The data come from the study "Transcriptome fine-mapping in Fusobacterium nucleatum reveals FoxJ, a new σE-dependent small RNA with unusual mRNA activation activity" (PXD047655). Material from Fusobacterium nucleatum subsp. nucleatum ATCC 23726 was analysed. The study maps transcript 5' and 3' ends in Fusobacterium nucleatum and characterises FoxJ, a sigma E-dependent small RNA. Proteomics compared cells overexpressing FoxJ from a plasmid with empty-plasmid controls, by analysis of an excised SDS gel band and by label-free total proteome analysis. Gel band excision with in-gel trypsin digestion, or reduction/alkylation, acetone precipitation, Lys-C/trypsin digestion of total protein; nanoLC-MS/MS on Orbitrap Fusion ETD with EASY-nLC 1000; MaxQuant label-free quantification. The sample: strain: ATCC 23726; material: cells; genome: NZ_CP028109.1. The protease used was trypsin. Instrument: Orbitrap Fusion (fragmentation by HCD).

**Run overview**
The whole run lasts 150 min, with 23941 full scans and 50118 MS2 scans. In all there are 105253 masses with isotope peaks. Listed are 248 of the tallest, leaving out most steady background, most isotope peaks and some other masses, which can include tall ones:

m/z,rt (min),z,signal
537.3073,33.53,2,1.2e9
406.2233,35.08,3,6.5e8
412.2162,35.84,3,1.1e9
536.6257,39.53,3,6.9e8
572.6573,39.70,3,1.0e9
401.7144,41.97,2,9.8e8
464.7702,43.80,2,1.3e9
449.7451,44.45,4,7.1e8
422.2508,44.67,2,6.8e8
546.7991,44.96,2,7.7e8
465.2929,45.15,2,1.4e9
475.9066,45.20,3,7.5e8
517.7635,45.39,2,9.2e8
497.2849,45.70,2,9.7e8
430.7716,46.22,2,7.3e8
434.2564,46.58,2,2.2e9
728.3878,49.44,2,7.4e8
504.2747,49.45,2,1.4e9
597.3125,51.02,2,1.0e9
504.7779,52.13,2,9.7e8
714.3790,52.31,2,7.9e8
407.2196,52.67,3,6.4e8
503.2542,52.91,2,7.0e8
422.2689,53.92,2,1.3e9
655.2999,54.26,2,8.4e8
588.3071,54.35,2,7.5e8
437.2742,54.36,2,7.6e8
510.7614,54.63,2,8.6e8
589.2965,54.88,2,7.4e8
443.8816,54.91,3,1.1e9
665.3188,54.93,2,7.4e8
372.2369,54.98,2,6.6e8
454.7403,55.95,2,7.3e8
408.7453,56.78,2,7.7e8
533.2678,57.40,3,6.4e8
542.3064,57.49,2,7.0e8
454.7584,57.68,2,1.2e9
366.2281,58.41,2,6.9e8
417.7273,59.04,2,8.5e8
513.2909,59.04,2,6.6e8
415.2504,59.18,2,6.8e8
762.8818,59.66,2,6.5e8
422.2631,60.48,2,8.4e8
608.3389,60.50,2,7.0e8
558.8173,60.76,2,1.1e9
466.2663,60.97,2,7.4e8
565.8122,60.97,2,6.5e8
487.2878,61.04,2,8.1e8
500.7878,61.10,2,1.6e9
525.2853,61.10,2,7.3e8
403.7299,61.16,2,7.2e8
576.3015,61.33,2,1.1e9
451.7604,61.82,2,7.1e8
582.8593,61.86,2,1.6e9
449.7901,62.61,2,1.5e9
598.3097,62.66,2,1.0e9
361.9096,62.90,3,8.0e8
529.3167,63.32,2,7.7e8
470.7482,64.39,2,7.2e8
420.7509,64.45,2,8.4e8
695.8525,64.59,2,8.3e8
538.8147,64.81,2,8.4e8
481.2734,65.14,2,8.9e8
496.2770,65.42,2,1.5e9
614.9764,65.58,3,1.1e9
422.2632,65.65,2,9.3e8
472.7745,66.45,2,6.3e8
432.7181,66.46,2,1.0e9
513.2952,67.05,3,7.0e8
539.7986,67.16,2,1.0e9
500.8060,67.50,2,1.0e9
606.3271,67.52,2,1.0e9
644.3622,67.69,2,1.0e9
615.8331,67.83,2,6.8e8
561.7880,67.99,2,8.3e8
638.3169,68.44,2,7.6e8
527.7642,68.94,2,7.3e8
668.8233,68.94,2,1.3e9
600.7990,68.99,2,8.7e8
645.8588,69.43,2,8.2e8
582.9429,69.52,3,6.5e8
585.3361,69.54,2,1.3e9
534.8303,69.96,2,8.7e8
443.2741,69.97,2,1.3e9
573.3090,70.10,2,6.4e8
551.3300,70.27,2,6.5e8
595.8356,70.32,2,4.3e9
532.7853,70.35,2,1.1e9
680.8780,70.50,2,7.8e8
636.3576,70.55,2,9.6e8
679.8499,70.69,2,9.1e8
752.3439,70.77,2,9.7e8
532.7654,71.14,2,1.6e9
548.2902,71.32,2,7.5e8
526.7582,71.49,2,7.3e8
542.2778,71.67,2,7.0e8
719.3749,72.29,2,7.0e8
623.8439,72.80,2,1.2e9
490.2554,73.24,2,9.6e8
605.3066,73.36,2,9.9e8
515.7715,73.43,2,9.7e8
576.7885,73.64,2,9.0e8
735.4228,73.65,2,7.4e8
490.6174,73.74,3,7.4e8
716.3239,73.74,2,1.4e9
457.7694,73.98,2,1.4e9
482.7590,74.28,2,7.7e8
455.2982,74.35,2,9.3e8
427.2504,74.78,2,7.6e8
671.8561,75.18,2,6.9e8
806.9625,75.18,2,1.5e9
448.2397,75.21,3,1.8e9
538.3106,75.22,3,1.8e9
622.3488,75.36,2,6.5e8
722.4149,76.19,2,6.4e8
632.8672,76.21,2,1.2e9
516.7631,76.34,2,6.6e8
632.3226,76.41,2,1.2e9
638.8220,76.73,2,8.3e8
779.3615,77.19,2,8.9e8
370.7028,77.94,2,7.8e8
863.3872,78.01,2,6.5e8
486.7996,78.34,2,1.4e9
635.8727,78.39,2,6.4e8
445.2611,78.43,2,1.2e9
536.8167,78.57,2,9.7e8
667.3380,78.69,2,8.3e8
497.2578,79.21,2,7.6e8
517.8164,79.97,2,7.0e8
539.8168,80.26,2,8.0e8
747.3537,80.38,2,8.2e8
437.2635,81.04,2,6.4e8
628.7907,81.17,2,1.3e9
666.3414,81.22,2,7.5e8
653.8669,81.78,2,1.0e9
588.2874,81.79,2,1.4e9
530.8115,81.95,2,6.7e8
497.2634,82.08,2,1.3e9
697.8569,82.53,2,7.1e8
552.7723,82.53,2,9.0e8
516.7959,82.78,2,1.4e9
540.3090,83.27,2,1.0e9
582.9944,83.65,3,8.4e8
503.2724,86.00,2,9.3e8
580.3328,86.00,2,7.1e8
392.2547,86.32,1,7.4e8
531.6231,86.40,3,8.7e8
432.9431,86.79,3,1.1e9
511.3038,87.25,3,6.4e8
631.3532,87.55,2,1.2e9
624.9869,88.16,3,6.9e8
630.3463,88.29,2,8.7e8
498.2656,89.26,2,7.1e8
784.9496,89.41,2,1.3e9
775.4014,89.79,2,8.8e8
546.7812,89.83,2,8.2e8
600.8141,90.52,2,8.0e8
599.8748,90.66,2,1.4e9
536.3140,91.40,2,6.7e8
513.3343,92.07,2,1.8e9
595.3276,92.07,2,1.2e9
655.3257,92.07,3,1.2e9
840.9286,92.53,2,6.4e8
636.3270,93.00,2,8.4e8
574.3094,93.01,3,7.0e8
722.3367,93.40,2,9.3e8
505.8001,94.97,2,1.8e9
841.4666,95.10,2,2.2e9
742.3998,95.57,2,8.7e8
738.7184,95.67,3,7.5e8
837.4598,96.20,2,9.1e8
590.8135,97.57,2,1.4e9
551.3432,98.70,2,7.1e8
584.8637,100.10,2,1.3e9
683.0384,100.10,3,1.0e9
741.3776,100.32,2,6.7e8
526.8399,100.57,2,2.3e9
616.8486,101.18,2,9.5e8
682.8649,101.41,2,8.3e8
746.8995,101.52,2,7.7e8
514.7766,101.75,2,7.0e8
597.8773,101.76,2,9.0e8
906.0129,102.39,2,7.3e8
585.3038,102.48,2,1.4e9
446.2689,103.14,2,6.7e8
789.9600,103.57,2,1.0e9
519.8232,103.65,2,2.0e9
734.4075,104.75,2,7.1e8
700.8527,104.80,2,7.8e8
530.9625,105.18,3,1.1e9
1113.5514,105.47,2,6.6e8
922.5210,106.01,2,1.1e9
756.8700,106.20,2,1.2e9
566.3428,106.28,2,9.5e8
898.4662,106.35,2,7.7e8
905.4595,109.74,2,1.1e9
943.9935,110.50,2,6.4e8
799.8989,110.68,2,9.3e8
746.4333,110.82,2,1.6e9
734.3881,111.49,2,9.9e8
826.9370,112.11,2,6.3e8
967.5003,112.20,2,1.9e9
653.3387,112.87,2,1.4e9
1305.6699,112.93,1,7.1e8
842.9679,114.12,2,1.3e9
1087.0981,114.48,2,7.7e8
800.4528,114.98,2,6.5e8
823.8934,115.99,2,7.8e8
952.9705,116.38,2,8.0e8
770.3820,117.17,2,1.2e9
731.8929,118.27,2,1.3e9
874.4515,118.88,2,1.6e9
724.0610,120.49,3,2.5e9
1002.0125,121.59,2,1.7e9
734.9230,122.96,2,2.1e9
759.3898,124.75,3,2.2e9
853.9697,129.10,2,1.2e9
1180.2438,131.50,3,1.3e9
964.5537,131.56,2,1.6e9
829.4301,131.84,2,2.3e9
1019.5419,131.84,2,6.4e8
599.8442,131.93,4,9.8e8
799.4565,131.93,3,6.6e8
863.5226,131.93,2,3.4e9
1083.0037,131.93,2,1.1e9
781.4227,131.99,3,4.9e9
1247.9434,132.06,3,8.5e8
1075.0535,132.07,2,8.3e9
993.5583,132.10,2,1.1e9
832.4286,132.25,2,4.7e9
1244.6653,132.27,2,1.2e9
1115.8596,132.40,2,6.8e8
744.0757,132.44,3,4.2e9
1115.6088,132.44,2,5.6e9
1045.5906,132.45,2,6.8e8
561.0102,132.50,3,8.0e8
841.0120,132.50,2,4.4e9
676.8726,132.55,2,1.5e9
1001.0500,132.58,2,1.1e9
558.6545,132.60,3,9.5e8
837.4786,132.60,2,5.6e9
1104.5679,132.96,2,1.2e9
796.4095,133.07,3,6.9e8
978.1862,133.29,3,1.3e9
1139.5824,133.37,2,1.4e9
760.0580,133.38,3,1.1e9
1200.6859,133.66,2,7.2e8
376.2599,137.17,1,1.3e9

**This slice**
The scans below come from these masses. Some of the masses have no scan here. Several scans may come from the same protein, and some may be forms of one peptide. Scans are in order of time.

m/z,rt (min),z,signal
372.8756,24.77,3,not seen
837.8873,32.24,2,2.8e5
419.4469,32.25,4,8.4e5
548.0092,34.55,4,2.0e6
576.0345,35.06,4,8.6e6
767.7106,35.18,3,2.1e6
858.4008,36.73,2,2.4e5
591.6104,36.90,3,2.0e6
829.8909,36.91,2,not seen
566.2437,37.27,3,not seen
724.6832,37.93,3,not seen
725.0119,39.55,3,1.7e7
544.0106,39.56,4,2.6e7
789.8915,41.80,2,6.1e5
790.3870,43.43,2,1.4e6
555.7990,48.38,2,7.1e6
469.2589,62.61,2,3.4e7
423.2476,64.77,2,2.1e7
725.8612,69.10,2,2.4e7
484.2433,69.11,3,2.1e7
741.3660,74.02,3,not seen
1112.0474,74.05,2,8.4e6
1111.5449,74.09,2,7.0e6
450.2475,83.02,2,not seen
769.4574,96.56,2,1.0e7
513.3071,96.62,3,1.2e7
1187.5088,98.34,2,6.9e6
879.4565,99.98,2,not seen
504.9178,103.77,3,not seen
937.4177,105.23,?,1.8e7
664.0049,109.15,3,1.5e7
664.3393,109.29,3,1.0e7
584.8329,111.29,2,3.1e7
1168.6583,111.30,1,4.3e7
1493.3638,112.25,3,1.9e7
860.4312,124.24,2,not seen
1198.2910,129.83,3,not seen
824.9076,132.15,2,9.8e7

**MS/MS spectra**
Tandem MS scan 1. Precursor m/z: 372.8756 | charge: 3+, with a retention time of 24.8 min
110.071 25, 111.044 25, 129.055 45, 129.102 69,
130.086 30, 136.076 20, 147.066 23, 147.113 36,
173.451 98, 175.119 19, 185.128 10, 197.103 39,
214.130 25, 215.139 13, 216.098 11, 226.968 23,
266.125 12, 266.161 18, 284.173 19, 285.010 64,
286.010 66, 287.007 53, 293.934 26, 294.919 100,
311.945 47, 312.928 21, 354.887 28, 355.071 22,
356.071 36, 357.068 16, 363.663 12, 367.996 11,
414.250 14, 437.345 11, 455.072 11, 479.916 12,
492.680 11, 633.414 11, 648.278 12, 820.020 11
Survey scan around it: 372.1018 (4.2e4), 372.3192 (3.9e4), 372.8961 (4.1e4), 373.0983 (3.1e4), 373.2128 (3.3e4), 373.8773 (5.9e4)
Sequence: unassigned

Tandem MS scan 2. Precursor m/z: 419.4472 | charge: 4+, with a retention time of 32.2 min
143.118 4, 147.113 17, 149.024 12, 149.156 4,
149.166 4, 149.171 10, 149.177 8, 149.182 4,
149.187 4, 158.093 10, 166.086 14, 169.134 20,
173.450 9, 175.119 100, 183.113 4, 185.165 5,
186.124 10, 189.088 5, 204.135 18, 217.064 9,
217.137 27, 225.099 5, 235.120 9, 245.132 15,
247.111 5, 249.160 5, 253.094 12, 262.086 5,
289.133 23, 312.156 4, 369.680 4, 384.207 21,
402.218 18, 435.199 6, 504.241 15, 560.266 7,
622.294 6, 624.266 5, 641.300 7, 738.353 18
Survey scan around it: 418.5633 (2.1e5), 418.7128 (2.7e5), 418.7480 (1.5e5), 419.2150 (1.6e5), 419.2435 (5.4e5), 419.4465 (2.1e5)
Sequence: GAVM[Oxidation]NPVDHPHGGGEGK - 90%
Fragment assignments: 147.113 y1; 186.124 y2-18; 204.135 y2; 369.680 y8^2; 504.241 y6; 641.300 y7; 738.353 y8

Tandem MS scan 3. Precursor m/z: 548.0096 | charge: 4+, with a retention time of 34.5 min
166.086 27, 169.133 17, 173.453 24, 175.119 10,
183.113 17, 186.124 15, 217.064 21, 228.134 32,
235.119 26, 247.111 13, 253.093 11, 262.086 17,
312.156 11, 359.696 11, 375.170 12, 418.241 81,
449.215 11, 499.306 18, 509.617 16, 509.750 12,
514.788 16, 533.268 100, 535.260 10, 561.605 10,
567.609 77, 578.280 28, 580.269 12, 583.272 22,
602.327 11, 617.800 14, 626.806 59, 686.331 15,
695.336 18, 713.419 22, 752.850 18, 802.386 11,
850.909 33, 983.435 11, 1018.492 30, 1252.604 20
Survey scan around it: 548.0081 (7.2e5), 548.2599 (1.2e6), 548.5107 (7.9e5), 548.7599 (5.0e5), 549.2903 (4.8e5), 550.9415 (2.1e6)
Compared with scan 2, this peptide measures about 514.25 Da heavier. Moved by the same mass, divided by the ion's charge: scan 2's y6 to 1018.492 (y11 here), y8 to 1252.604 (y13 here), y8^2 to 626.806 (y13^2 here).
Sequence: GAVM[Oxidation]NPVDHPHGGGEGKN[Deamidated]SVGR - 99%
Fragment assignments: 175.119 y1; 186.124 internal-GK; 228.134 b3; 235.119 internal-HP; 247.111 internal-VM[Oxidation]; 253.093 internal-DH; 262.086 internal-M[Oxidation]N; 312.156 internal-PVD; 359.696 y7^2; 375.170 b4; 418.241 y4; 449.215 internal-PVDH; 509.750 y11^2; 533.268 y5; 535.260 y16^3; 567.609 y17^3; 578.280 y12^2; 617.800 y13-18^2; 626.806 y13^2; 686.331 y14-18^2; 695.336 y14^2; 752.850 y15^2; 802.386 y16^2; 850.909 y17^2; 1018.492 y11; 1252.604 y13

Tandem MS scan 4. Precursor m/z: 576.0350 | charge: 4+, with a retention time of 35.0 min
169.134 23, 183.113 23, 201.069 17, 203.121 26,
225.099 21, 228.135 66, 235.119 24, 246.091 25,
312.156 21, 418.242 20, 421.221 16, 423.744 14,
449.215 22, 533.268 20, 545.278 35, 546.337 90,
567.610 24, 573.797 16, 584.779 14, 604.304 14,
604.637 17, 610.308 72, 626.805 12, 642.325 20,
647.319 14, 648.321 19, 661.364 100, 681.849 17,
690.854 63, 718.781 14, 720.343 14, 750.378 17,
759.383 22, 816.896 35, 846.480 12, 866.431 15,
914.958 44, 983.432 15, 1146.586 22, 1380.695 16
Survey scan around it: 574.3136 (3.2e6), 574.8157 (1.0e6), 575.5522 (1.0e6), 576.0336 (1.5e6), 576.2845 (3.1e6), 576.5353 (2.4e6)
Sequence: GAVMNPVDHPHGGGEGKN[Deamidated]SVGRK - 98%
Fragment assignments: 228.135 b3; 235.119 internal-HP; 246.091 internal-MN; 312.156 internal-PVD; 423.744 y8^2; 449.215 internal-PVDH; 546.337 y5; 573.797 y12^2; 610.308 y18^3; 642.325 y13^2; 648.321 y19^3; 661.364 y6; 681.849 y14-18^2; 690.854 y14^2; 750.378 y15-18^2; 759.383 y15^2; 816.896 y16^2; 846.480 y8; 866.431 y17^2; 914.958 y18^2; 1146.586 y12; 1380.695 y14

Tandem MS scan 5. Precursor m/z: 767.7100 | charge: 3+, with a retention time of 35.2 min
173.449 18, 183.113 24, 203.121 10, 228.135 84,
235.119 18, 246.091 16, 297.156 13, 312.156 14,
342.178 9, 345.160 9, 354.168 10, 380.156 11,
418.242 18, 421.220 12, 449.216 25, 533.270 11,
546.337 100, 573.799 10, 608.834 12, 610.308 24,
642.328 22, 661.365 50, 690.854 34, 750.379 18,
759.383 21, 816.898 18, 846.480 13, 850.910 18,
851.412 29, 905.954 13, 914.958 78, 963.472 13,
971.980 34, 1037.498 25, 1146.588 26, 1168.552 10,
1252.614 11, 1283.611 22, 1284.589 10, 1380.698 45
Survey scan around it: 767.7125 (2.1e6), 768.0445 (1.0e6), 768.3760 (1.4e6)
The same neutral mass as scan 4, at another charge and at about the same time. The peaks in common include that scan's y12, y12^2, y13^2, y14, y14^2, y15^2, y16^2 and y18^2.
Sequence: GAVMNPVDHPHGGGEGKN[Deamidated]SVGRK - 98%
Fragment assignments: 228.135 b3; 235.119 internal-HP; 246.091 internal-MN; 312.156 internal-PVD; 345.160 internal-VMN; 449.216 internal-PVDH; 546.337 y5; 573.799 y12^2; 642.328 y13^2; 661.365 y6; 690.854 y14^2; 750.379 y15-18^2; 759.383 y15^2; 816.898 y16^2; 846.480 y8; 905.954 y18-18^2; 914.958 y18^2; 963.472 y19-17^2; 971.980 y19^2; 1037.498 y20^2; 1146.588 y12; 1380.698 y14

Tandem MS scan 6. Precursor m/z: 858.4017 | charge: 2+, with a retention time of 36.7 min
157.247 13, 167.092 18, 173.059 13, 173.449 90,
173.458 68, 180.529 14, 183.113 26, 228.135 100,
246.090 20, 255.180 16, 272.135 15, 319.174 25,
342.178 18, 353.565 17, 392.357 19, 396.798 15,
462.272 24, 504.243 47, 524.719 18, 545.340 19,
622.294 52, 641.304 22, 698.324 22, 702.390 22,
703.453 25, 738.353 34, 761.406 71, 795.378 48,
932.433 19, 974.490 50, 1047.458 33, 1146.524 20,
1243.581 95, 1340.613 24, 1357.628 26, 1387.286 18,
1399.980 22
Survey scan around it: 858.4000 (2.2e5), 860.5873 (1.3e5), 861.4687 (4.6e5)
Relative to scan 5, the neutral mass is about 585.32 Da lighter. The peaks in common include that scan's b3. Moved by the same mass, divided by the ion's charge: that scan's y14 to 795.378 (y8 here), y18^2 to 622.294 (y12^2 here).
Sequence: GAVMNPVDHPH[Carbamidomethyl]GGGEGK - 55%; alternatively GAVMNPVDH[Carbamidomethyl]PHGGGEGK - 15%
The peaks do not settle the modification site.
Fragment assignments (top candidate): 228.135 b3; 246.090 internal-MN; 504.243 y6; 622.294 y12^2; 698.324 y7; 795.378 y8; 932.433 y9; 1047.458 y10; 1146.524 y11; 1243.581 y12; 1340.613 y13-17; 1357.628 y13

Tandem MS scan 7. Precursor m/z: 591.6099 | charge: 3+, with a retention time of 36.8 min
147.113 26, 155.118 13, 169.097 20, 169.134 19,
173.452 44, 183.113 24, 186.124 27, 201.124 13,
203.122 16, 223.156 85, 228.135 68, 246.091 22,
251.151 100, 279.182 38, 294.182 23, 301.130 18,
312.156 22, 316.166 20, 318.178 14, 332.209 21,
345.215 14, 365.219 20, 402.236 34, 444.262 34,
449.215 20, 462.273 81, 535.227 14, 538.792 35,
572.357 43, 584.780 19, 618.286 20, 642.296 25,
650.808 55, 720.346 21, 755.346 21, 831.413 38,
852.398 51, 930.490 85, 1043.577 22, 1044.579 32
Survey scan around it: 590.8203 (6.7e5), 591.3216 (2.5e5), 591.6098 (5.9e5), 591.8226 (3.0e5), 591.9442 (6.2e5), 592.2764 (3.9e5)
Compared with scan 5, the neutral mass is about 528.30 Da lighter. Recurring here: that scan's b3. Shifted by that mass, divided by the ion's charge: that scan's y8 to 318.178 (y3 here), y12 to 618.286 (y7 here), y14 to 852.398 (y9 here), y18^2 to 650.808 (y13^2 here).
Sequence: GAVMNPVDHPHGGGEGKN - 90%
Fragment assignments: 228.135 b3; 301.130 y7-17^2; 312.156 internal-PVD; 318.178 y3; 449.215 internal-PVDH; 535.227 internal-PHGGGE; 618.286 y7; 642.296 y13-17^2; 650.808 y13^2; 755.346 y8; 852.398 y9

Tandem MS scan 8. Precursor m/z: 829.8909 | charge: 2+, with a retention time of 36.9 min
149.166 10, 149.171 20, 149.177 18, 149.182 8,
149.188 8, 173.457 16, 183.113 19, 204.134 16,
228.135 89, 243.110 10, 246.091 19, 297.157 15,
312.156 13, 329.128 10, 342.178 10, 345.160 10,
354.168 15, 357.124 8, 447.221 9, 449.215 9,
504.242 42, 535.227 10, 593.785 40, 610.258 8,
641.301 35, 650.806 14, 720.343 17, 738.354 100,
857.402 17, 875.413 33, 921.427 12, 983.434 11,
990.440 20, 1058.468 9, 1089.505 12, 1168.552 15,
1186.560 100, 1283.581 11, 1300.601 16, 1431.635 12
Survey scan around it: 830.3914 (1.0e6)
Relative to scan 2, this peptide measures about 15.99 Da lighter. Recurring here: that scan's y2, y6, y7 and y8.
Sequence: GAVMNPVDHPHGGGEGK - 99%
Fragment assignments: 204.134 y2; 228.135 b3; 246.091 internal-MN; 312.156 internal-PVD; 345.160 internal-VMN; 447.221 y5; 449.215 internal-PVDH; 504.242 y6; 535.227 internal-PHGGGE; 593.785 y12^2; 641.301 y7; 650.806 y13^2; 720.343 y8-18; 738.354 y8; 857.402 y9-18; 875.413 y9; 921.427 b9; 990.440 y10; 1089.505 y11; 1168.552 y12-18; 1186.560 y12; 1283.581 y13-17; 1300.601 y13; 1431.635 y14

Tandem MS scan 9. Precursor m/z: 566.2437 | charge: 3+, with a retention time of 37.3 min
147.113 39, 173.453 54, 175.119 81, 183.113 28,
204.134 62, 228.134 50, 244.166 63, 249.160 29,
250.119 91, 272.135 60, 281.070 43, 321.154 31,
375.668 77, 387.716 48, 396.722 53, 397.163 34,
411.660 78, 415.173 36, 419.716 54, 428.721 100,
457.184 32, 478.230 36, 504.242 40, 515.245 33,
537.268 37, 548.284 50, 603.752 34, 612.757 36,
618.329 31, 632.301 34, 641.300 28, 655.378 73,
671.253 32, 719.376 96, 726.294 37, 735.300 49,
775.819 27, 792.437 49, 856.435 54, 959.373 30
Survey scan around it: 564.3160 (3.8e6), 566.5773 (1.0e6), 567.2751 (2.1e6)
Sequence: GAVMNPVDHPHGGGEGK + a calcium ion in place of two protons (+37.947 Da) (site open) - 40%
Fragment assignments: 147.113 y1; 204.134 y2; 228.134 b3; 321.154 y7^2; 504.242 y6; 603.752 y12-18^2; 612.757 y12^2; 641.300 y7; 726.294 y14-18^2; 735.300 y14^2; 959.373 b9

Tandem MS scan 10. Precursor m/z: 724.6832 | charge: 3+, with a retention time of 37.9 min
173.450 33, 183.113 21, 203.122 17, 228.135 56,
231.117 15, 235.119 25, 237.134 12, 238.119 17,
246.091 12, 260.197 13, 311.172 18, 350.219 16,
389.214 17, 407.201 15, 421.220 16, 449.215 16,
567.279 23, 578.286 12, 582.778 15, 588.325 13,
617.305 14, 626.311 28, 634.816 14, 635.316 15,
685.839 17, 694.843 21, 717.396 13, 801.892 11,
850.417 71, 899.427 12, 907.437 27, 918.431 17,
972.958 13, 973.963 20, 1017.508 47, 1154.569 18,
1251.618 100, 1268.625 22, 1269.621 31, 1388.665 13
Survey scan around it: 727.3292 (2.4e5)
Compared with scan 7, the neutral mass is about 399.22 Da heavier. The peaks in common include scan 7's b3. Shifted by that mass, divided by the ion's charge: that scan's y3 to 717.396 (y7 here), y7 to 1017.508 (y11 here), y8 to 1154.569 (y12 here), y9 to 1251.618 (y13 here), y13^2 to 850.417 (y17^2 here).
Sequence: GAVMNPVDHPHGGGEGKNSVGR - 90%
Fragment assignments: 203.122 internal-VM-28; 228.135 b3; 231.117 internal-VM; 235.119 internal-HP; 246.091 internal-MN; 311.172 internal-NPV; 449.215 internal-PVDH; 617.305 y13-18^2; 626.311 y13^2; 685.839 y14-18^2; 694.843 y14^2; 717.396 y7; 801.892 y16^2; 850.417 y17^2; 907.437 y18^2; 972.958 y19^2; 1017.508 y11; 1154.569 y12; 1251.618 y13

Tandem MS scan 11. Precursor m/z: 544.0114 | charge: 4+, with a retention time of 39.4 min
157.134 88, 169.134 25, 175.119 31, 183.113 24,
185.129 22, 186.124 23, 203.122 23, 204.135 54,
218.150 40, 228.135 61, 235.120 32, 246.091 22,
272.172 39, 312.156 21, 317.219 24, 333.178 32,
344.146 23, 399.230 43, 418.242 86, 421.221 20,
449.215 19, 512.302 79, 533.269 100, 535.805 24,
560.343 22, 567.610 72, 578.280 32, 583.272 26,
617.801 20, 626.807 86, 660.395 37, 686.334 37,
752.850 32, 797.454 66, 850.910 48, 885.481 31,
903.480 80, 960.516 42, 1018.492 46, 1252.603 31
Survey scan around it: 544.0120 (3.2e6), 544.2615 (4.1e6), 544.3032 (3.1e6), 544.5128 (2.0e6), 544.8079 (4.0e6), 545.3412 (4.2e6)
Against scan 10, this peptide measures about 0.99 Da heavier. The peaks in common include scan 10's b3. Shifted by that mass, divided by the ion's charge: that scan's y13 to 1252.603, y13^2 to 626.807, y17^2 to 850.910.
Sequence: GAVMNPVDHPHGGGEGKN[Deamidated]SVGR - 90%
Fragment assignments: 175.119 y1; 186.124 internal-GK; 228.135 b3; 235.120 internal-HP; 246.091 internal-MN; 312.156 internal-PVD; 418.242 y4; 449.215 internal-PVDH; 533.269 y5; 567.610 y17^3; 617.801 y13-18^2; 626.807 y13^2; 686.334 y14-18^2; 752.850 y15^2; 850.910 y17^2; 1252.603 y13

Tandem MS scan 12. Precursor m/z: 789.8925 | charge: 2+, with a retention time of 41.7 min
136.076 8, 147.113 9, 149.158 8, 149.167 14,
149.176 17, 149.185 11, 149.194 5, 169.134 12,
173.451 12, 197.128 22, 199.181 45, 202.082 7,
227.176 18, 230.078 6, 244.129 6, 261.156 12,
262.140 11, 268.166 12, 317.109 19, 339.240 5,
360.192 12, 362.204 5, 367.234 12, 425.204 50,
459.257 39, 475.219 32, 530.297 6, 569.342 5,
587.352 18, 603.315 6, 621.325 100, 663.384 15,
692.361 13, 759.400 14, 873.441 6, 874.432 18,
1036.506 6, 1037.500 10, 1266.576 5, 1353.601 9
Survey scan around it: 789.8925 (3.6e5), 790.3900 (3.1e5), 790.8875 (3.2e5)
Sequence: LLSNDYNGDKPTNK - 99%
Fragment assignments: 136.076 immonium Y; 147.113 y1; 199.181 a2; 227.176 b2; 244.129 y2-17; 261.156 y2; 317.109 internal-SND; 362.204 y3; 459.257 y4; 569.342 y5-18; 587.352 y5; 759.400 y7; 873.441 y8; 1036.506 y9

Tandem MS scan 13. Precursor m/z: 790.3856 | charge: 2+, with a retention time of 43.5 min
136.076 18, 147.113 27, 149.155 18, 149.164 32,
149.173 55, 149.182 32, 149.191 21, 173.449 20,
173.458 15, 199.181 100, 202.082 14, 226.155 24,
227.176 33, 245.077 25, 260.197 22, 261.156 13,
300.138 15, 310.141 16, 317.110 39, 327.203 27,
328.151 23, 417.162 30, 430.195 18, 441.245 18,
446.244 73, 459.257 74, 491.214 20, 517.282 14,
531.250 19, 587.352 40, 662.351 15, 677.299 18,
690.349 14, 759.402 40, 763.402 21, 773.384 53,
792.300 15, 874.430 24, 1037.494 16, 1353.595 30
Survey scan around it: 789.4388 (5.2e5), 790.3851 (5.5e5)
Compared with scan 12, this peptide measures about 0.99 Da heavier. The peaks in common include scan 12's b2, y1, y2, y4, y5 and y7. Moved by the same mass: that scan's y8 to 874.430, y9 to 1037.494.
Sequence: LLSNDYN[Deamidated]GDKPTNK - 99%
Fragment assignments: 136.076 immonium Y; 147.113 y1; 199.181 a2; 227.176 b2; 261.156 y2; 317.110 internal-SND; 327.203 internal-KPT; 430.195 internal-LSND; 441.245 y4-18; 459.257 y4; 587.352 y5; 677.299 y12^2; 759.402 y7; 874.430 y8; 1037.494 y9; 1353.595 y12

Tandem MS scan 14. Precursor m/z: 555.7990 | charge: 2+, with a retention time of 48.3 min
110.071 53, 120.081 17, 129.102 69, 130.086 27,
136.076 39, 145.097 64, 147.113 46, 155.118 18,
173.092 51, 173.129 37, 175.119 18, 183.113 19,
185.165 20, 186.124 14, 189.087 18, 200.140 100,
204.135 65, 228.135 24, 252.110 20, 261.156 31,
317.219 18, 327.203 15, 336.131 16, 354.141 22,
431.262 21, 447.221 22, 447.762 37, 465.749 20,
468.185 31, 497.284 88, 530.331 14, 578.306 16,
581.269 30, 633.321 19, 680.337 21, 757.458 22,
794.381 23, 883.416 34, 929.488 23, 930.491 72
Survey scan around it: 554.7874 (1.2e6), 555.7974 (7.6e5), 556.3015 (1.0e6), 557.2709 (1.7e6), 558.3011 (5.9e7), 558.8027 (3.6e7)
Sequence: SEHNLVNIGK - 50%; alternatively SEHNLVNLGK - 50%
Mass alone cannot separate the I and L versions.
Fragment assignments (top candidate): 110.071 immonium H; 129.102 y1-18; 130.086 y1-17; 147.113 y1; 186.124 y2-18; 189.087 a2; 204.135 y2; 317.219 y3; 327.203 internal-NLV; 336.131 b3-18; 354.141 b3; 431.262 y4; 447.762 y8^2; 468.185 b4; 530.331 y5; 581.269 b5; 680.337 b6; 757.458 y7; 794.381 b7

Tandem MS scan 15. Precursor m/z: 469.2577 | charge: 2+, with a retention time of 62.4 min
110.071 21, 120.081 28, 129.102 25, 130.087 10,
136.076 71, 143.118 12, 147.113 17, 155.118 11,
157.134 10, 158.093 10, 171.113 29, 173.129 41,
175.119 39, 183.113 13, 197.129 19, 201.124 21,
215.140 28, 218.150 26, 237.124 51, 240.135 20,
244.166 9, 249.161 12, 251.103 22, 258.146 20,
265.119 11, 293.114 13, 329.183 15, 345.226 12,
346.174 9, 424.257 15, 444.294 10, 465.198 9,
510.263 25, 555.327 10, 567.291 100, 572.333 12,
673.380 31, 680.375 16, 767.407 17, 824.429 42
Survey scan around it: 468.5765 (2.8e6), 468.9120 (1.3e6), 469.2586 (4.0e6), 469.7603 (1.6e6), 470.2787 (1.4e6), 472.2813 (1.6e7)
Sequence: LGSIGFTSR - 99%
Fragment assignments: 120.081 immonium F; 143.118 a2; 158.093 y1-17; 171.113 b2; 173.129 internal-SI-28; 175.119 y1; 183.113 internal-SI-18; 201.124 internal-SI; 240.135 b3-18; 258.146 b3; 346.174 y3-17; 567.291 y5; 680.375 y6; 767.407 y7; 824.429 y8

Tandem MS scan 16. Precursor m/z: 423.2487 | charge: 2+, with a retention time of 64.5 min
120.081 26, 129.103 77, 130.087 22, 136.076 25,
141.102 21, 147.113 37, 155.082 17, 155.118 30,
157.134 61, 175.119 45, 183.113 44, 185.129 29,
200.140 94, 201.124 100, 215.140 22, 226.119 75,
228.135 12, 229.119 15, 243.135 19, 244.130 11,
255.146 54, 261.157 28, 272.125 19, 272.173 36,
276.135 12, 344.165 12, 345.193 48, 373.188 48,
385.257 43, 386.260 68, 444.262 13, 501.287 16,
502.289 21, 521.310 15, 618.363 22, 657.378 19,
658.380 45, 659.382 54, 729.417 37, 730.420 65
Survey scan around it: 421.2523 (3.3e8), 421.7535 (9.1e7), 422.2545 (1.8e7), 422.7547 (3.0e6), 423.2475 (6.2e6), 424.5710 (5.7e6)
Sequence: NLPGAFVK - 90%
Fragment assignments: 120.081 immonium F; 129.103 y1-18; 130.087 y1-17; 147.113 y1; 200.140 a2; 228.135 b2; 261.157 y5^2; 521.310 y5; 618.363 y6

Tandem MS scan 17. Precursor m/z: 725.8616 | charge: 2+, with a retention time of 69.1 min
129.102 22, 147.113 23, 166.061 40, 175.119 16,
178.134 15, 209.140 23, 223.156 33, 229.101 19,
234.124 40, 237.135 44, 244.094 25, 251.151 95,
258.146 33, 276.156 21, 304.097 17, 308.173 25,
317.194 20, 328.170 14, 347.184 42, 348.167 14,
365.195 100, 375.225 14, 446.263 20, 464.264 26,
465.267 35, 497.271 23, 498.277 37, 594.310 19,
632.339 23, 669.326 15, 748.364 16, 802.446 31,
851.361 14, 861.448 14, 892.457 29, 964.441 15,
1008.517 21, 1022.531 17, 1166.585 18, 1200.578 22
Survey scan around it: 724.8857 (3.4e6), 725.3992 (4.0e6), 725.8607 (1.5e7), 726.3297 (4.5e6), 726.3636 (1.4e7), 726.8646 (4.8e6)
Sequence: LHGAFYNMAAVEK - 99%
Fragment assignments: 129.102 y1-18; 147.113 y1; 223.156 a2; 251.151 b2; 258.146 y2-18; 276.156 y2; 308.173 b3; 375.225 y3; 446.263 y4; 669.326 y12^2; 1200.578 y11

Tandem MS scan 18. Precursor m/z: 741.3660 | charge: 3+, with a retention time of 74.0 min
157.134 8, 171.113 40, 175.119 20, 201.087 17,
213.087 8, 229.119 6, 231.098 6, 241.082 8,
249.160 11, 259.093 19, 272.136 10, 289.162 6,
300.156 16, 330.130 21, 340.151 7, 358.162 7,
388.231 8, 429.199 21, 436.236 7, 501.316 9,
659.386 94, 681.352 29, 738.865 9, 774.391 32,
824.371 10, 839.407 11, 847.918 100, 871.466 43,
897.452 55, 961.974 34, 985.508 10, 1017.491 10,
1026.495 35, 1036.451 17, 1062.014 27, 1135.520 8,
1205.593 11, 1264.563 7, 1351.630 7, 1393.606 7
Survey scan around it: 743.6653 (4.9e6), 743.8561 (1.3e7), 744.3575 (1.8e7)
Sequence: VAEEVFADRGYNPDGTLVNR - 99%
Fragment assignments: 171.113 b2; 175.119 y1; 201.087 internal-AE; 213.087 internal-PD; 229.119 internal-EV; 231.098 internal-EE-28; 241.082 internal-EE-18; 259.093 internal-EE; 272.136 y2-17; 289.162 y2; 300.156 b3; 330.130 internal-AEE; 340.151 internal-EEV-18; 358.162 internal-EEV; 388.231 y3; 429.199 b4; 436.236 y8^2; 501.316 y4; 659.386 y6; 681.352 y12^2; 738.865 y13^2; 839.407 y15-17^2; 847.918 y15^2; 871.466 y8; 897.452 y16^2; 961.974 y17^2; 985.508 y9; 1026.495 y18^2; 1062.014 y19^2; 1205.593 y11; 1351.630 b12

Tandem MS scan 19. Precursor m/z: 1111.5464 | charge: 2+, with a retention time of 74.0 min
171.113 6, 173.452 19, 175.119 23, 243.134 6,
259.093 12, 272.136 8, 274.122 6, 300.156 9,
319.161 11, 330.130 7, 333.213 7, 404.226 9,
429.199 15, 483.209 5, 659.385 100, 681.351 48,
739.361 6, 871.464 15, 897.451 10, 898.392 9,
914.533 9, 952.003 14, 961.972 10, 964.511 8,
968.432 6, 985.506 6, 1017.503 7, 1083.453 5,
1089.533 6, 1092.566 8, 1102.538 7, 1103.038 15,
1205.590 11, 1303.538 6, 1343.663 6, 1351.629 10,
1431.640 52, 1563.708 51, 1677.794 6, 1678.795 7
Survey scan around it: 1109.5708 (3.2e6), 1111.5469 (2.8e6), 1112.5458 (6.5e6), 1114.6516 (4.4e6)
The same neutral mass as scan 18, in a different charge state and at about the same time. Shared peaks include scan 18's y1, y6, y8, y9, y11, y12^2, y16^2 and y17^2.
Sequence: VAEEVFADRGYNPDGTLVNR - 90%
Fragment assignments: 171.113 b2; 175.119 y1; 259.093 internal-EE; 272.136 y2-17; 300.156 b3; 330.130 internal-AEE; 429.199 b4; 659.385 y6; 681.351 y12^2; 871.464 y8; 897.451 y16^2; 961.972 y17^2; 985.506 y9; 1017.503 b9; 1102.538 p-18^2; 1103.038 p-17^2; 1205.590 y11; 1351.629 b12; 1563.708 b14; 1677.794 y15-17; 1678.795 y15-17+i

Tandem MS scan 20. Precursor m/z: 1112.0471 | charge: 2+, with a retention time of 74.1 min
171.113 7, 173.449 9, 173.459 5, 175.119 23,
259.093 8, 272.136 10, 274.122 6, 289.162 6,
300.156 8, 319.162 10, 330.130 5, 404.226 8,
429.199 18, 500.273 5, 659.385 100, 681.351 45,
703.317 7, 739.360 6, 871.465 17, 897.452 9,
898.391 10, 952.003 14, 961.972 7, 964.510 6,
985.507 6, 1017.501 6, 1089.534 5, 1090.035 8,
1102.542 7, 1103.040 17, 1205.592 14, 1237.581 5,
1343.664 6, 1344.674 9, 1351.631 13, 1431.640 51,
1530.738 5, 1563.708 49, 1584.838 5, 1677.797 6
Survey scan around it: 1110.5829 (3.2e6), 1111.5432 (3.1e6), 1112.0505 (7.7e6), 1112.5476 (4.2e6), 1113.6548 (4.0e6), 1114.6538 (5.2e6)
Sequence: VAEEVFADRGYNPDGTLVNR isolated at M+1 - 99%
Fragment assignments: 171.113 b2; 175.119 y1; 259.093 internal-EE; 272.136 y2-17; 289.162 y2; 300.156 b3; 330.130 internal-AEE; 429.199 b4; 659.385 y6; 681.351 y12^2; 871.465 y8; 897.452 y16^2; 961.972 y17^2; 985.507 y9; 1017.501 b9; 1102.542 p-18^2; 1103.040 p-17^2; 1205.592 y11; 1237.581 b11; 1344.674 y12-17; 1351.631 b12; 1530.738 y14-17; 1563.708 b14; 1677.797 y15-17

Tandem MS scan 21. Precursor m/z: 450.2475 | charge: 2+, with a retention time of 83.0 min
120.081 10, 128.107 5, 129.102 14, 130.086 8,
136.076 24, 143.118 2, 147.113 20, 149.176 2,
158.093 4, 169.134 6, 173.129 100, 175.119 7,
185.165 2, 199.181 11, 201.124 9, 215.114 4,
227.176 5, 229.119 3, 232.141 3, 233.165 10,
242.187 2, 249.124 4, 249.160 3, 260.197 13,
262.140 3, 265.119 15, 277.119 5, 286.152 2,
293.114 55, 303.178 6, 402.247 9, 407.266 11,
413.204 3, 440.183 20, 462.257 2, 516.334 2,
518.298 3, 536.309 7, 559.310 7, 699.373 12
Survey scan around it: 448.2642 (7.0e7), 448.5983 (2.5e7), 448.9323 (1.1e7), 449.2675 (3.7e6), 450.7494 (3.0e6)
Sequence: SLYEFIK - 99%
Fragment assignments: 120.081 immonium F; 129.102 y1-18; 130.086 y1-17; 136.076 immonium Y; 147.113 y1; 173.129 a2; 201.124 b2; 242.187 y2-18; 249.124 internal-EF-28; 260.197 y2; 265.119 internal-YE-28; 277.119 internal-EF; 293.114 internal-YE; 407.266 y3; 440.183 internal-YEF; 518.298 y4-18; 536.309 y4; 699.373 y5

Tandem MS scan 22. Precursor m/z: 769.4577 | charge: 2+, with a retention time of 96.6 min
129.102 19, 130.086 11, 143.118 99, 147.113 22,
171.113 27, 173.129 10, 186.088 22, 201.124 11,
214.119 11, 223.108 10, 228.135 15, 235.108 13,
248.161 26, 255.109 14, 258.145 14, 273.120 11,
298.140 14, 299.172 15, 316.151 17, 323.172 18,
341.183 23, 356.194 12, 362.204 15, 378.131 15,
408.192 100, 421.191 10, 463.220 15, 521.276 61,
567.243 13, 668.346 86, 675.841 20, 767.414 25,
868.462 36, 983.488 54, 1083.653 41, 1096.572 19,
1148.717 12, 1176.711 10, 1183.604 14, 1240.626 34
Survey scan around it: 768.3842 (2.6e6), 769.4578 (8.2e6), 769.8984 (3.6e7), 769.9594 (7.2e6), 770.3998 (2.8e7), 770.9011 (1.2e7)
Sequence: GAVNLPLREILSQK - 90%
Fragment assignments: 129.102 y1-18; 130.086 y1-17; 147.113 y1; 228.135 b3; 258.145 y2-17; 362.204 y3; 1083.653 y9; 1148.717 a11; 1176.711 b11
Probably co-isolated: GIQGSIDTVFLC[Carbamidomethyl]TK (2+), giving 171.113 b2; 248.161 y2; 299.172 b3; 356.194 b4; 408.192 y3; 521.276 y4; 668.346 y5; 767.414 y6; 868.462 y7; 983.488 y8; 1096.572 y9; 1183.604 y10; 1240.626 y11

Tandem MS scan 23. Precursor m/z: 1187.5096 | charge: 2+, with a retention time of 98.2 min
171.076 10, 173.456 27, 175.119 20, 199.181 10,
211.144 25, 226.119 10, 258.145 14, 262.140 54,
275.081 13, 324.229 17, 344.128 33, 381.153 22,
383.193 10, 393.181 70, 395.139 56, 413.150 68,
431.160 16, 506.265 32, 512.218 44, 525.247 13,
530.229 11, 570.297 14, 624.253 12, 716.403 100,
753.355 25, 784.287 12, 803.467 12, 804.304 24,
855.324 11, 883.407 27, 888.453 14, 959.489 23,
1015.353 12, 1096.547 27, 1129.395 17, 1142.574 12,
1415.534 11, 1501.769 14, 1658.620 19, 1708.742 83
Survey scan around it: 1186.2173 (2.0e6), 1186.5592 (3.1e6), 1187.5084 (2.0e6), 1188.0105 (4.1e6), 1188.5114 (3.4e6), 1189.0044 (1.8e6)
Sequence: C[Pyro-carbamidomethyl]VTSVNC[Carbamidomethyl]AC[Carbamidomethyl]GWHAGDPLIMDK - 70%
Fragment assignments: 211.144 internal-PL; 262.140 y2; 275.081 internal-NC[Carbamidomethyl]; 324.229 internal-PLI; 344.128 b3; 381.153 internal-HAGD; 383.193 internal-GDPL; 393.181 y3; 413.150 b4-18; 431.160 b4; 506.265 y4; 512.218 b5-18; 530.229 b5; 570.297 internal-PLIMD; 716.403 y6; 804.304 b7; 888.453 y8; 959.489 y9; 1096.547 y10; 1415.534 b12; 1658.620 b15

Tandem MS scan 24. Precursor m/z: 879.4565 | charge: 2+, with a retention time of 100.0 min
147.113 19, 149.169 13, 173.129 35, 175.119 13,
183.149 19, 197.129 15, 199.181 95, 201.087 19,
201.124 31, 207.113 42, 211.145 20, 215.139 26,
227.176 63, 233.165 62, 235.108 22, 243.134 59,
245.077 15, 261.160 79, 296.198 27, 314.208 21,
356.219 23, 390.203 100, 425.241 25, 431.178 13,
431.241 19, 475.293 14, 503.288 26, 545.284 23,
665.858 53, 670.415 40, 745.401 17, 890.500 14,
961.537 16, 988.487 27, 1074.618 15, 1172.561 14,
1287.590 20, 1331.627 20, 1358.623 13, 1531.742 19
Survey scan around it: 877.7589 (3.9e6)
Sequence: IISIDDINETVNHFK - 99%
Fragment assignments: 147.113 y1; 199.181 a2; 227.176 b2; 296.198 b3-18; 314.208 b3; 431.178 internal-SIDD; 431.241 y3; 545.284 y4; 745.401 y6; 988.487 y8; 1331.627 y11; 1531.742 y13

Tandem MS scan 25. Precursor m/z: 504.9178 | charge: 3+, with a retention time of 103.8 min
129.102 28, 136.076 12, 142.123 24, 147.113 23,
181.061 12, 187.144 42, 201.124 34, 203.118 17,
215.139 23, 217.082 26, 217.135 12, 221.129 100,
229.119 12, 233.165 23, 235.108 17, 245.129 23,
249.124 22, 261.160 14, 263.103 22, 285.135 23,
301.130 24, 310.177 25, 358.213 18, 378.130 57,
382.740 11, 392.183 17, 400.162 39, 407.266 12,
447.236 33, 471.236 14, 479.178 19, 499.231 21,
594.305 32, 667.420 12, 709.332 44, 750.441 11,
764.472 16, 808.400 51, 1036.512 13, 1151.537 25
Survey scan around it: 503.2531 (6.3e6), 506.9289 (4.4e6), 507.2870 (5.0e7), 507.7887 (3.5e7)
Sequence: ITFDDIVDFHYK - 99%
Fragment assignments: 129.102 y1-18; 136.076 immonium Y; 147.113 y1; 187.144 a2; 215.139 b2; 310.177 y2; 378.130 internal-FDD; 400.162 internal-DFH; 447.236 y3; 479.178 internal-TFDD; 499.231 internal-VDFH; 594.305 y4; 709.332 y5; 808.400 y6; 1036.512 y8; 1151.537 y9

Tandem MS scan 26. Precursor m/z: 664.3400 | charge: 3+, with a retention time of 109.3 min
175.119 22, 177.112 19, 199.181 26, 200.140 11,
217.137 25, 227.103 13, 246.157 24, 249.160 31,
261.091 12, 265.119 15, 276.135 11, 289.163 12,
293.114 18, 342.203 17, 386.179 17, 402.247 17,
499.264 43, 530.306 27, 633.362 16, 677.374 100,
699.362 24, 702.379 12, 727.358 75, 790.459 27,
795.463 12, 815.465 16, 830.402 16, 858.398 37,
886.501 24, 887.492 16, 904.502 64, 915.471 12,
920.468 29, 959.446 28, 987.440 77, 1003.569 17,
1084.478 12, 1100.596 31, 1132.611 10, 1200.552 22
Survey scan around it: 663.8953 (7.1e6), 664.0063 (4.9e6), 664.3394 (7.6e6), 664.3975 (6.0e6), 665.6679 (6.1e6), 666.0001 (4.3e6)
Sequence: NRDLPMMEVNIFQLNR isolated at M+1 - 99%
Fragment assignments: 175.119 y1; 261.091 internal-ME; 276.135 internal-FQ; 289.163 y2; 386.179 b3; 402.247 y3; 499.264 b4; 530.306 y4; 677.374 y5; 699.362 a6; 727.358 b6; 790.459 y6; 830.402 a7; 858.398 b7; 904.502 y7; 959.446 a8; 987.440 b8; 1003.569 y8; 1132.611 y9; 1200.552 b10

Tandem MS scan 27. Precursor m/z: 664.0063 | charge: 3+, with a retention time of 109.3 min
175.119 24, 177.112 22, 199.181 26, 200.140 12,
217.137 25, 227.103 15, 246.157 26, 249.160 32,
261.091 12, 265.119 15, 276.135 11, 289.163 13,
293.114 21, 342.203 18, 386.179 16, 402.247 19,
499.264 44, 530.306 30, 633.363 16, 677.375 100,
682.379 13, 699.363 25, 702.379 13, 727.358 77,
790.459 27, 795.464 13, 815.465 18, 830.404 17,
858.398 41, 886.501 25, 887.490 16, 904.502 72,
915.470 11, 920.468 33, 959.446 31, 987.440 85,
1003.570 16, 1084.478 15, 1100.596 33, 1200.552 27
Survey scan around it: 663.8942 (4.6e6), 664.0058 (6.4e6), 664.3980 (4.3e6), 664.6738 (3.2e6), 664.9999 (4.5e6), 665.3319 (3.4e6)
Sequence: NRDLPMMEVNIFQLNR - 99%
Fragment assignments: 175.119 y1; 261.091 internal-ME; 276.135 internal-FQ; 289.163 y2; 386.179 b3; 402.247 y3; 499.264 b4; 530.306 y4; 677.375 y5; 699.363 a6; 727.358 b6; 790.459 y6; 830.404 a7; 858.398 b7; 904.502 y7; 959.446 a8; 987.440 b8; 1003.570 y8; 1200.552 b10
Probably co-isolated: LIDVALEIVDAR (2+), giving 246.157 y2; 342.203 b3; 702.379 y6; 815.465 y7; 886.501 y8; 1100.596 y10

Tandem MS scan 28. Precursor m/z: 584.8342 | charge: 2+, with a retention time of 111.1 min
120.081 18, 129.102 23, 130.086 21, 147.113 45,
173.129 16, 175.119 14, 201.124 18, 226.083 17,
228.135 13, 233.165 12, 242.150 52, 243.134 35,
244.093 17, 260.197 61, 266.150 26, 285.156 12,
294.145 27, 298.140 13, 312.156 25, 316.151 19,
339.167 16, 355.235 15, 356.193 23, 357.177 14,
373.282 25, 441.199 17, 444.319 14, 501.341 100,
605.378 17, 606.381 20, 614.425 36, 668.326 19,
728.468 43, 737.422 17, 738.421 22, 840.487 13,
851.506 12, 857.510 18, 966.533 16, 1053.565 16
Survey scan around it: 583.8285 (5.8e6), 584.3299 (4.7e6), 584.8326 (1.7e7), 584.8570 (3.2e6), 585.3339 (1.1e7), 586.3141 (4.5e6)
Sequence: [Gln->pyro-Glu]-QSLENIGAILK - 99%
Fragment assignments: 129.102 y1-18; 130.086 y1-17; 147.113 y1; 173.129 internal-SL-28; 201.124 internal-SL; 226.083 internal-EN-18; 228.135 internal-NI; 242.150 internal-IGA; 243.134 internal-LE; 244.093 internal-EN; 260.197 y2; 285.156 internal-NIG; 294.145 b3-18; 312.156 b3; 339.167 internal-LEN-18; 355.235 internal-IGAI; 356.193 internal-NIGA; 357.177 internal-LEN; 373.282 y3; 441.199 b4; 444.319 y4; 501.341 y5; 614.425 y6; 668.326 b6; 728.468 y7; 840.487 y8-17; 857.510 y8

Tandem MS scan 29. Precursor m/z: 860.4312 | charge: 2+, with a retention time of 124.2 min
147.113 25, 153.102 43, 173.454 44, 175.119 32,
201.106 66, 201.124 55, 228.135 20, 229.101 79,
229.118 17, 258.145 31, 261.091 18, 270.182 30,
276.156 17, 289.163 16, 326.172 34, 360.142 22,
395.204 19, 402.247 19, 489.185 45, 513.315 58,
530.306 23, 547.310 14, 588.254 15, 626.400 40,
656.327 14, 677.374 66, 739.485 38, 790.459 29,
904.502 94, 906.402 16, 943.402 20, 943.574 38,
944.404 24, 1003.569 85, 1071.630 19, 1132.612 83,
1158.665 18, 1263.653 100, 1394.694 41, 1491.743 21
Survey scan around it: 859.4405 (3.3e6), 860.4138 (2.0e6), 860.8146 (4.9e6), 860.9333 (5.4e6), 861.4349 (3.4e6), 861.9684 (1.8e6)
Compared with scan 27, this peptide measures about 270.15 Da lighter. The peaks in common include scan 27's y1, y2, y3, y4, y5, y6, y7 and y8. Shifted by that mass: scan 27's b4 to 229.118 (b2 here), b7 to 588.254 (b5 here).
Sequence: DLPMMEVNIFQLNR - 99%
Fragment assignments: 175.119 y1; 201.106 internal-PM-28; 201.124 a2; 228.135 internal-NI; 229.101 internal-PM; 229.118 b2; 261.091 internal-ME; 289.163 y2; 326.172 b3; 360.142 internal-PMM; 402.247 y3; 489.185 internal-PMME; 530.306 y4; 588.254 b5; 677.374 y5; 790.459 y6; 904.502 y7; 1003.569 y8; 1132.612 y9; 1263.653 y10; 1394.694 y11; 1491.743 y12

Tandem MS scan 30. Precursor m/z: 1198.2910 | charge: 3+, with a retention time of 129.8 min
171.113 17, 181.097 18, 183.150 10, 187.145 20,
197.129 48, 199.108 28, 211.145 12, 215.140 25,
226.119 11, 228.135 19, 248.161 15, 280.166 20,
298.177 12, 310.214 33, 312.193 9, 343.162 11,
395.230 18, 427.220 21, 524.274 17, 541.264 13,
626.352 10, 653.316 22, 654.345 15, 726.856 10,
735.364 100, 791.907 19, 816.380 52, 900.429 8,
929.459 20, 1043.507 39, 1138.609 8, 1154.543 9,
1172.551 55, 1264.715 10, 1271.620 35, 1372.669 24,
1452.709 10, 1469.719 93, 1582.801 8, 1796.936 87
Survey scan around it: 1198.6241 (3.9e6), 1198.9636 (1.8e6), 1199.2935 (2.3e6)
Sequence: none found

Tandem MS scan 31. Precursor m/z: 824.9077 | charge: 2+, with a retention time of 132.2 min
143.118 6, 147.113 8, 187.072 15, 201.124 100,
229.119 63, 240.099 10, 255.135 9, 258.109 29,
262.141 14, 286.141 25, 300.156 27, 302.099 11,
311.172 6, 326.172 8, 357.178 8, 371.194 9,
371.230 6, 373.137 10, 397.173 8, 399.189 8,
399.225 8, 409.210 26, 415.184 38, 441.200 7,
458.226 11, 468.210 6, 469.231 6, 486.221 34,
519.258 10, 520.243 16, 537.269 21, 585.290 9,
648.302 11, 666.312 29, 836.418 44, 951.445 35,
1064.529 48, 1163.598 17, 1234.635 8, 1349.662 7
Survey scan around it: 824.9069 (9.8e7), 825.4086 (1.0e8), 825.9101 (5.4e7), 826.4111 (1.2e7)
Sequence: DLADAVLDGIEQFDK - 99%
Fragment assignments: 147.113 y1; 187.072 internal-AD; 201.124 a2; 229.119 b2; 240.099 internal-EQ-18; 258.109 internal-EQ; 262.141 y2; 286.141 internal-DAV; 300.156 b3; 357.178 internal-ADAV; 371.194 internal-IEQ; 397.173 b4-18; 399.225 internal-DAVL; 409.210 y3; 415.184 b4; 458.226 a5; 468.210 b5-18; 486.221 b5; 519.258 y4-18; 520.243 y4-17; 537.269 y4; 585.290 b6; 648.302 y5-18; 666.312 y5; 836.418 y7; 951.445 y8; 1064.529 y9; 1163.598 y10; 1234.635 y11; 1349.662 y12

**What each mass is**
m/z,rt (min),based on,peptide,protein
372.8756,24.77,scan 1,no label,-
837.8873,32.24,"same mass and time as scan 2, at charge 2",GAVM[Oxidation]NPVDHPHGGGEGK,rplB
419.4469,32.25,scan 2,GAVM[Oxidation]NPVDHPHGGGEGK,rplB
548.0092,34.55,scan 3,GAVM[Oxidation]NPVDHPHGGGEGKN[Deamidated]SVGR,rplB
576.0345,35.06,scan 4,GAVMNPVDHPHGGGEGKN[Deamidated]SVGRK,rplB
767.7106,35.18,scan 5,GAVMNPVDHPHGGGEGKN[Deamidated]SVGRK,rplB
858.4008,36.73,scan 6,GAVMNPVDHPH[Carbamidomethyl]GGGEGK (uncertain),"rplB, if the peptide is right"
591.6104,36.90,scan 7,GAVMNPVDHPHGGGEGKN,rplB
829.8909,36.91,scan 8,GAVMNPVDHPHGGGEGK,rplB
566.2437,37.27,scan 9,"GAVMNPVDHPHGGGEGK, carrying a calcium ion in place of two protons (+37.947 Da) at an undetermined site (only a guess)","rplB, if the peptide is right"
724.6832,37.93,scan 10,GAVMNPVDHPHGGGEGKNSVGR,rplB
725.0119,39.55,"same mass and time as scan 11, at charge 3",GAVMNPVDHPHGGGEGKN[Deamidated]SVGR,rplB
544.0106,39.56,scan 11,GAVMNPVDHPHGGGEGKN[Deamidated]SVGR,rplB
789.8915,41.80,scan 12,LLSNDYNGDKPTNK,Rhodanese-like protein (D5REB1)
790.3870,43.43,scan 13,LLSNDYN[Deamidated]GDKPTNK,Rhodanese-like protein (D5REB1)
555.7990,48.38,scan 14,SEHNLVNIGK (I or L uncertain),rplB
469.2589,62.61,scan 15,LGSIGFTSR,Rhodanese-like protein (D5REB1)
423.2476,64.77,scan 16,NLPGAFVK,pxpA
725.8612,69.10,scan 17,LHGAFYNMAAVEK,pxpA
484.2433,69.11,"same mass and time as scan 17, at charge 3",LHGAFYNMAAVEK,pxpA
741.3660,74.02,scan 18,VAEEVFADRGYNPDGTLVNR,pxpA
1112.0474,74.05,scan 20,VAEEVFADRGYNPDGTLVNR isolated at M+1,pxpA
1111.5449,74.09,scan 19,VAEEVFADRGYNPDGTLVNR,pxpA
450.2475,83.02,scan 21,SLYEFIK,pxpA
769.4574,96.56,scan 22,GAVNLPLREILSQK,Rhodanese-like protein (D5REB1)
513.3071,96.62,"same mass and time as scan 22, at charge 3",GAVNLPLREILSQK,Rhodanese-like protein (D5REB1)
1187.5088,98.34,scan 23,C[Pyro-carbamidomethyl]VTSVNC[Carbamidomethyl]AC[Carbamidomethyl]GWHAGDPLIMDK (uncertain),"pxpA, if the peptide is right"
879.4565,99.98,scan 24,IISIDDINETVNHFK,Fic family protein (D5RBL3)
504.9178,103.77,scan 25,ITFDDIVDFHYK,Fic family protein (D5RBL3)
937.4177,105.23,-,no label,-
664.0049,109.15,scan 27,NRDLPMMEVNIFQLNR,Rhodanese-like protein (D5REB1)
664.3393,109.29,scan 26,NRDLPMMEVNIFQLNR isolated at M+1,Rhodanese-like protein (D5REB1)
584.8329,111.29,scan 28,[Gln->pyro-Glu]-QSLENIGAILK,Putative endoribonuclease L-PSP (D5RDD9)
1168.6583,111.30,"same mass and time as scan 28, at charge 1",[Gln->pyro-Glu]-QSLENIGAILK,Putative endoribonuclease L-PSP (D5RDD9)
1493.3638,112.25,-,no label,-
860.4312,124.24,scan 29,DLPMMEVNIFQLNR,Rhodanese-like protein (D5REB1)
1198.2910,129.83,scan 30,no label,-
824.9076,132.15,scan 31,DLADAVLDGIEQFDK,pxpA

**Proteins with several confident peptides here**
- Scans 2, 3, 4, 5, 7, 8, 10, 11 and 14: 5 peptides of Large ribosomal subunit protein uL2 (rplB, Q8RIF8). These scans cover residues 198-207 and 222-244 of its 276 residues. Scans 6 and 9 may belong here too.
- Scans 12, 13, 15, 22, 26, 27 and 29: 5 peptides of Rhodanese-like protein (HMPREF0397_1546, D5REB1). These scans cover residues 42-57, 60-68, 82-95 and 207-220 of its 287 residues.
- Scans 16, 17, 18, 19, 20, 21 and 31: 5 peptides of 5-oxoprolinase subunit A (pxpA, Q8RG75). These scans cover residues 112-139, 162-189 and 251-257 of its 257 residues. Scan 23 may belong here too.
- Scans 24 and 25: 2 peptides of Fic family protein (HMPREF0397_0598, D5RBL3). These scans cover residues 61-75 and 151-162 of its 239 residues.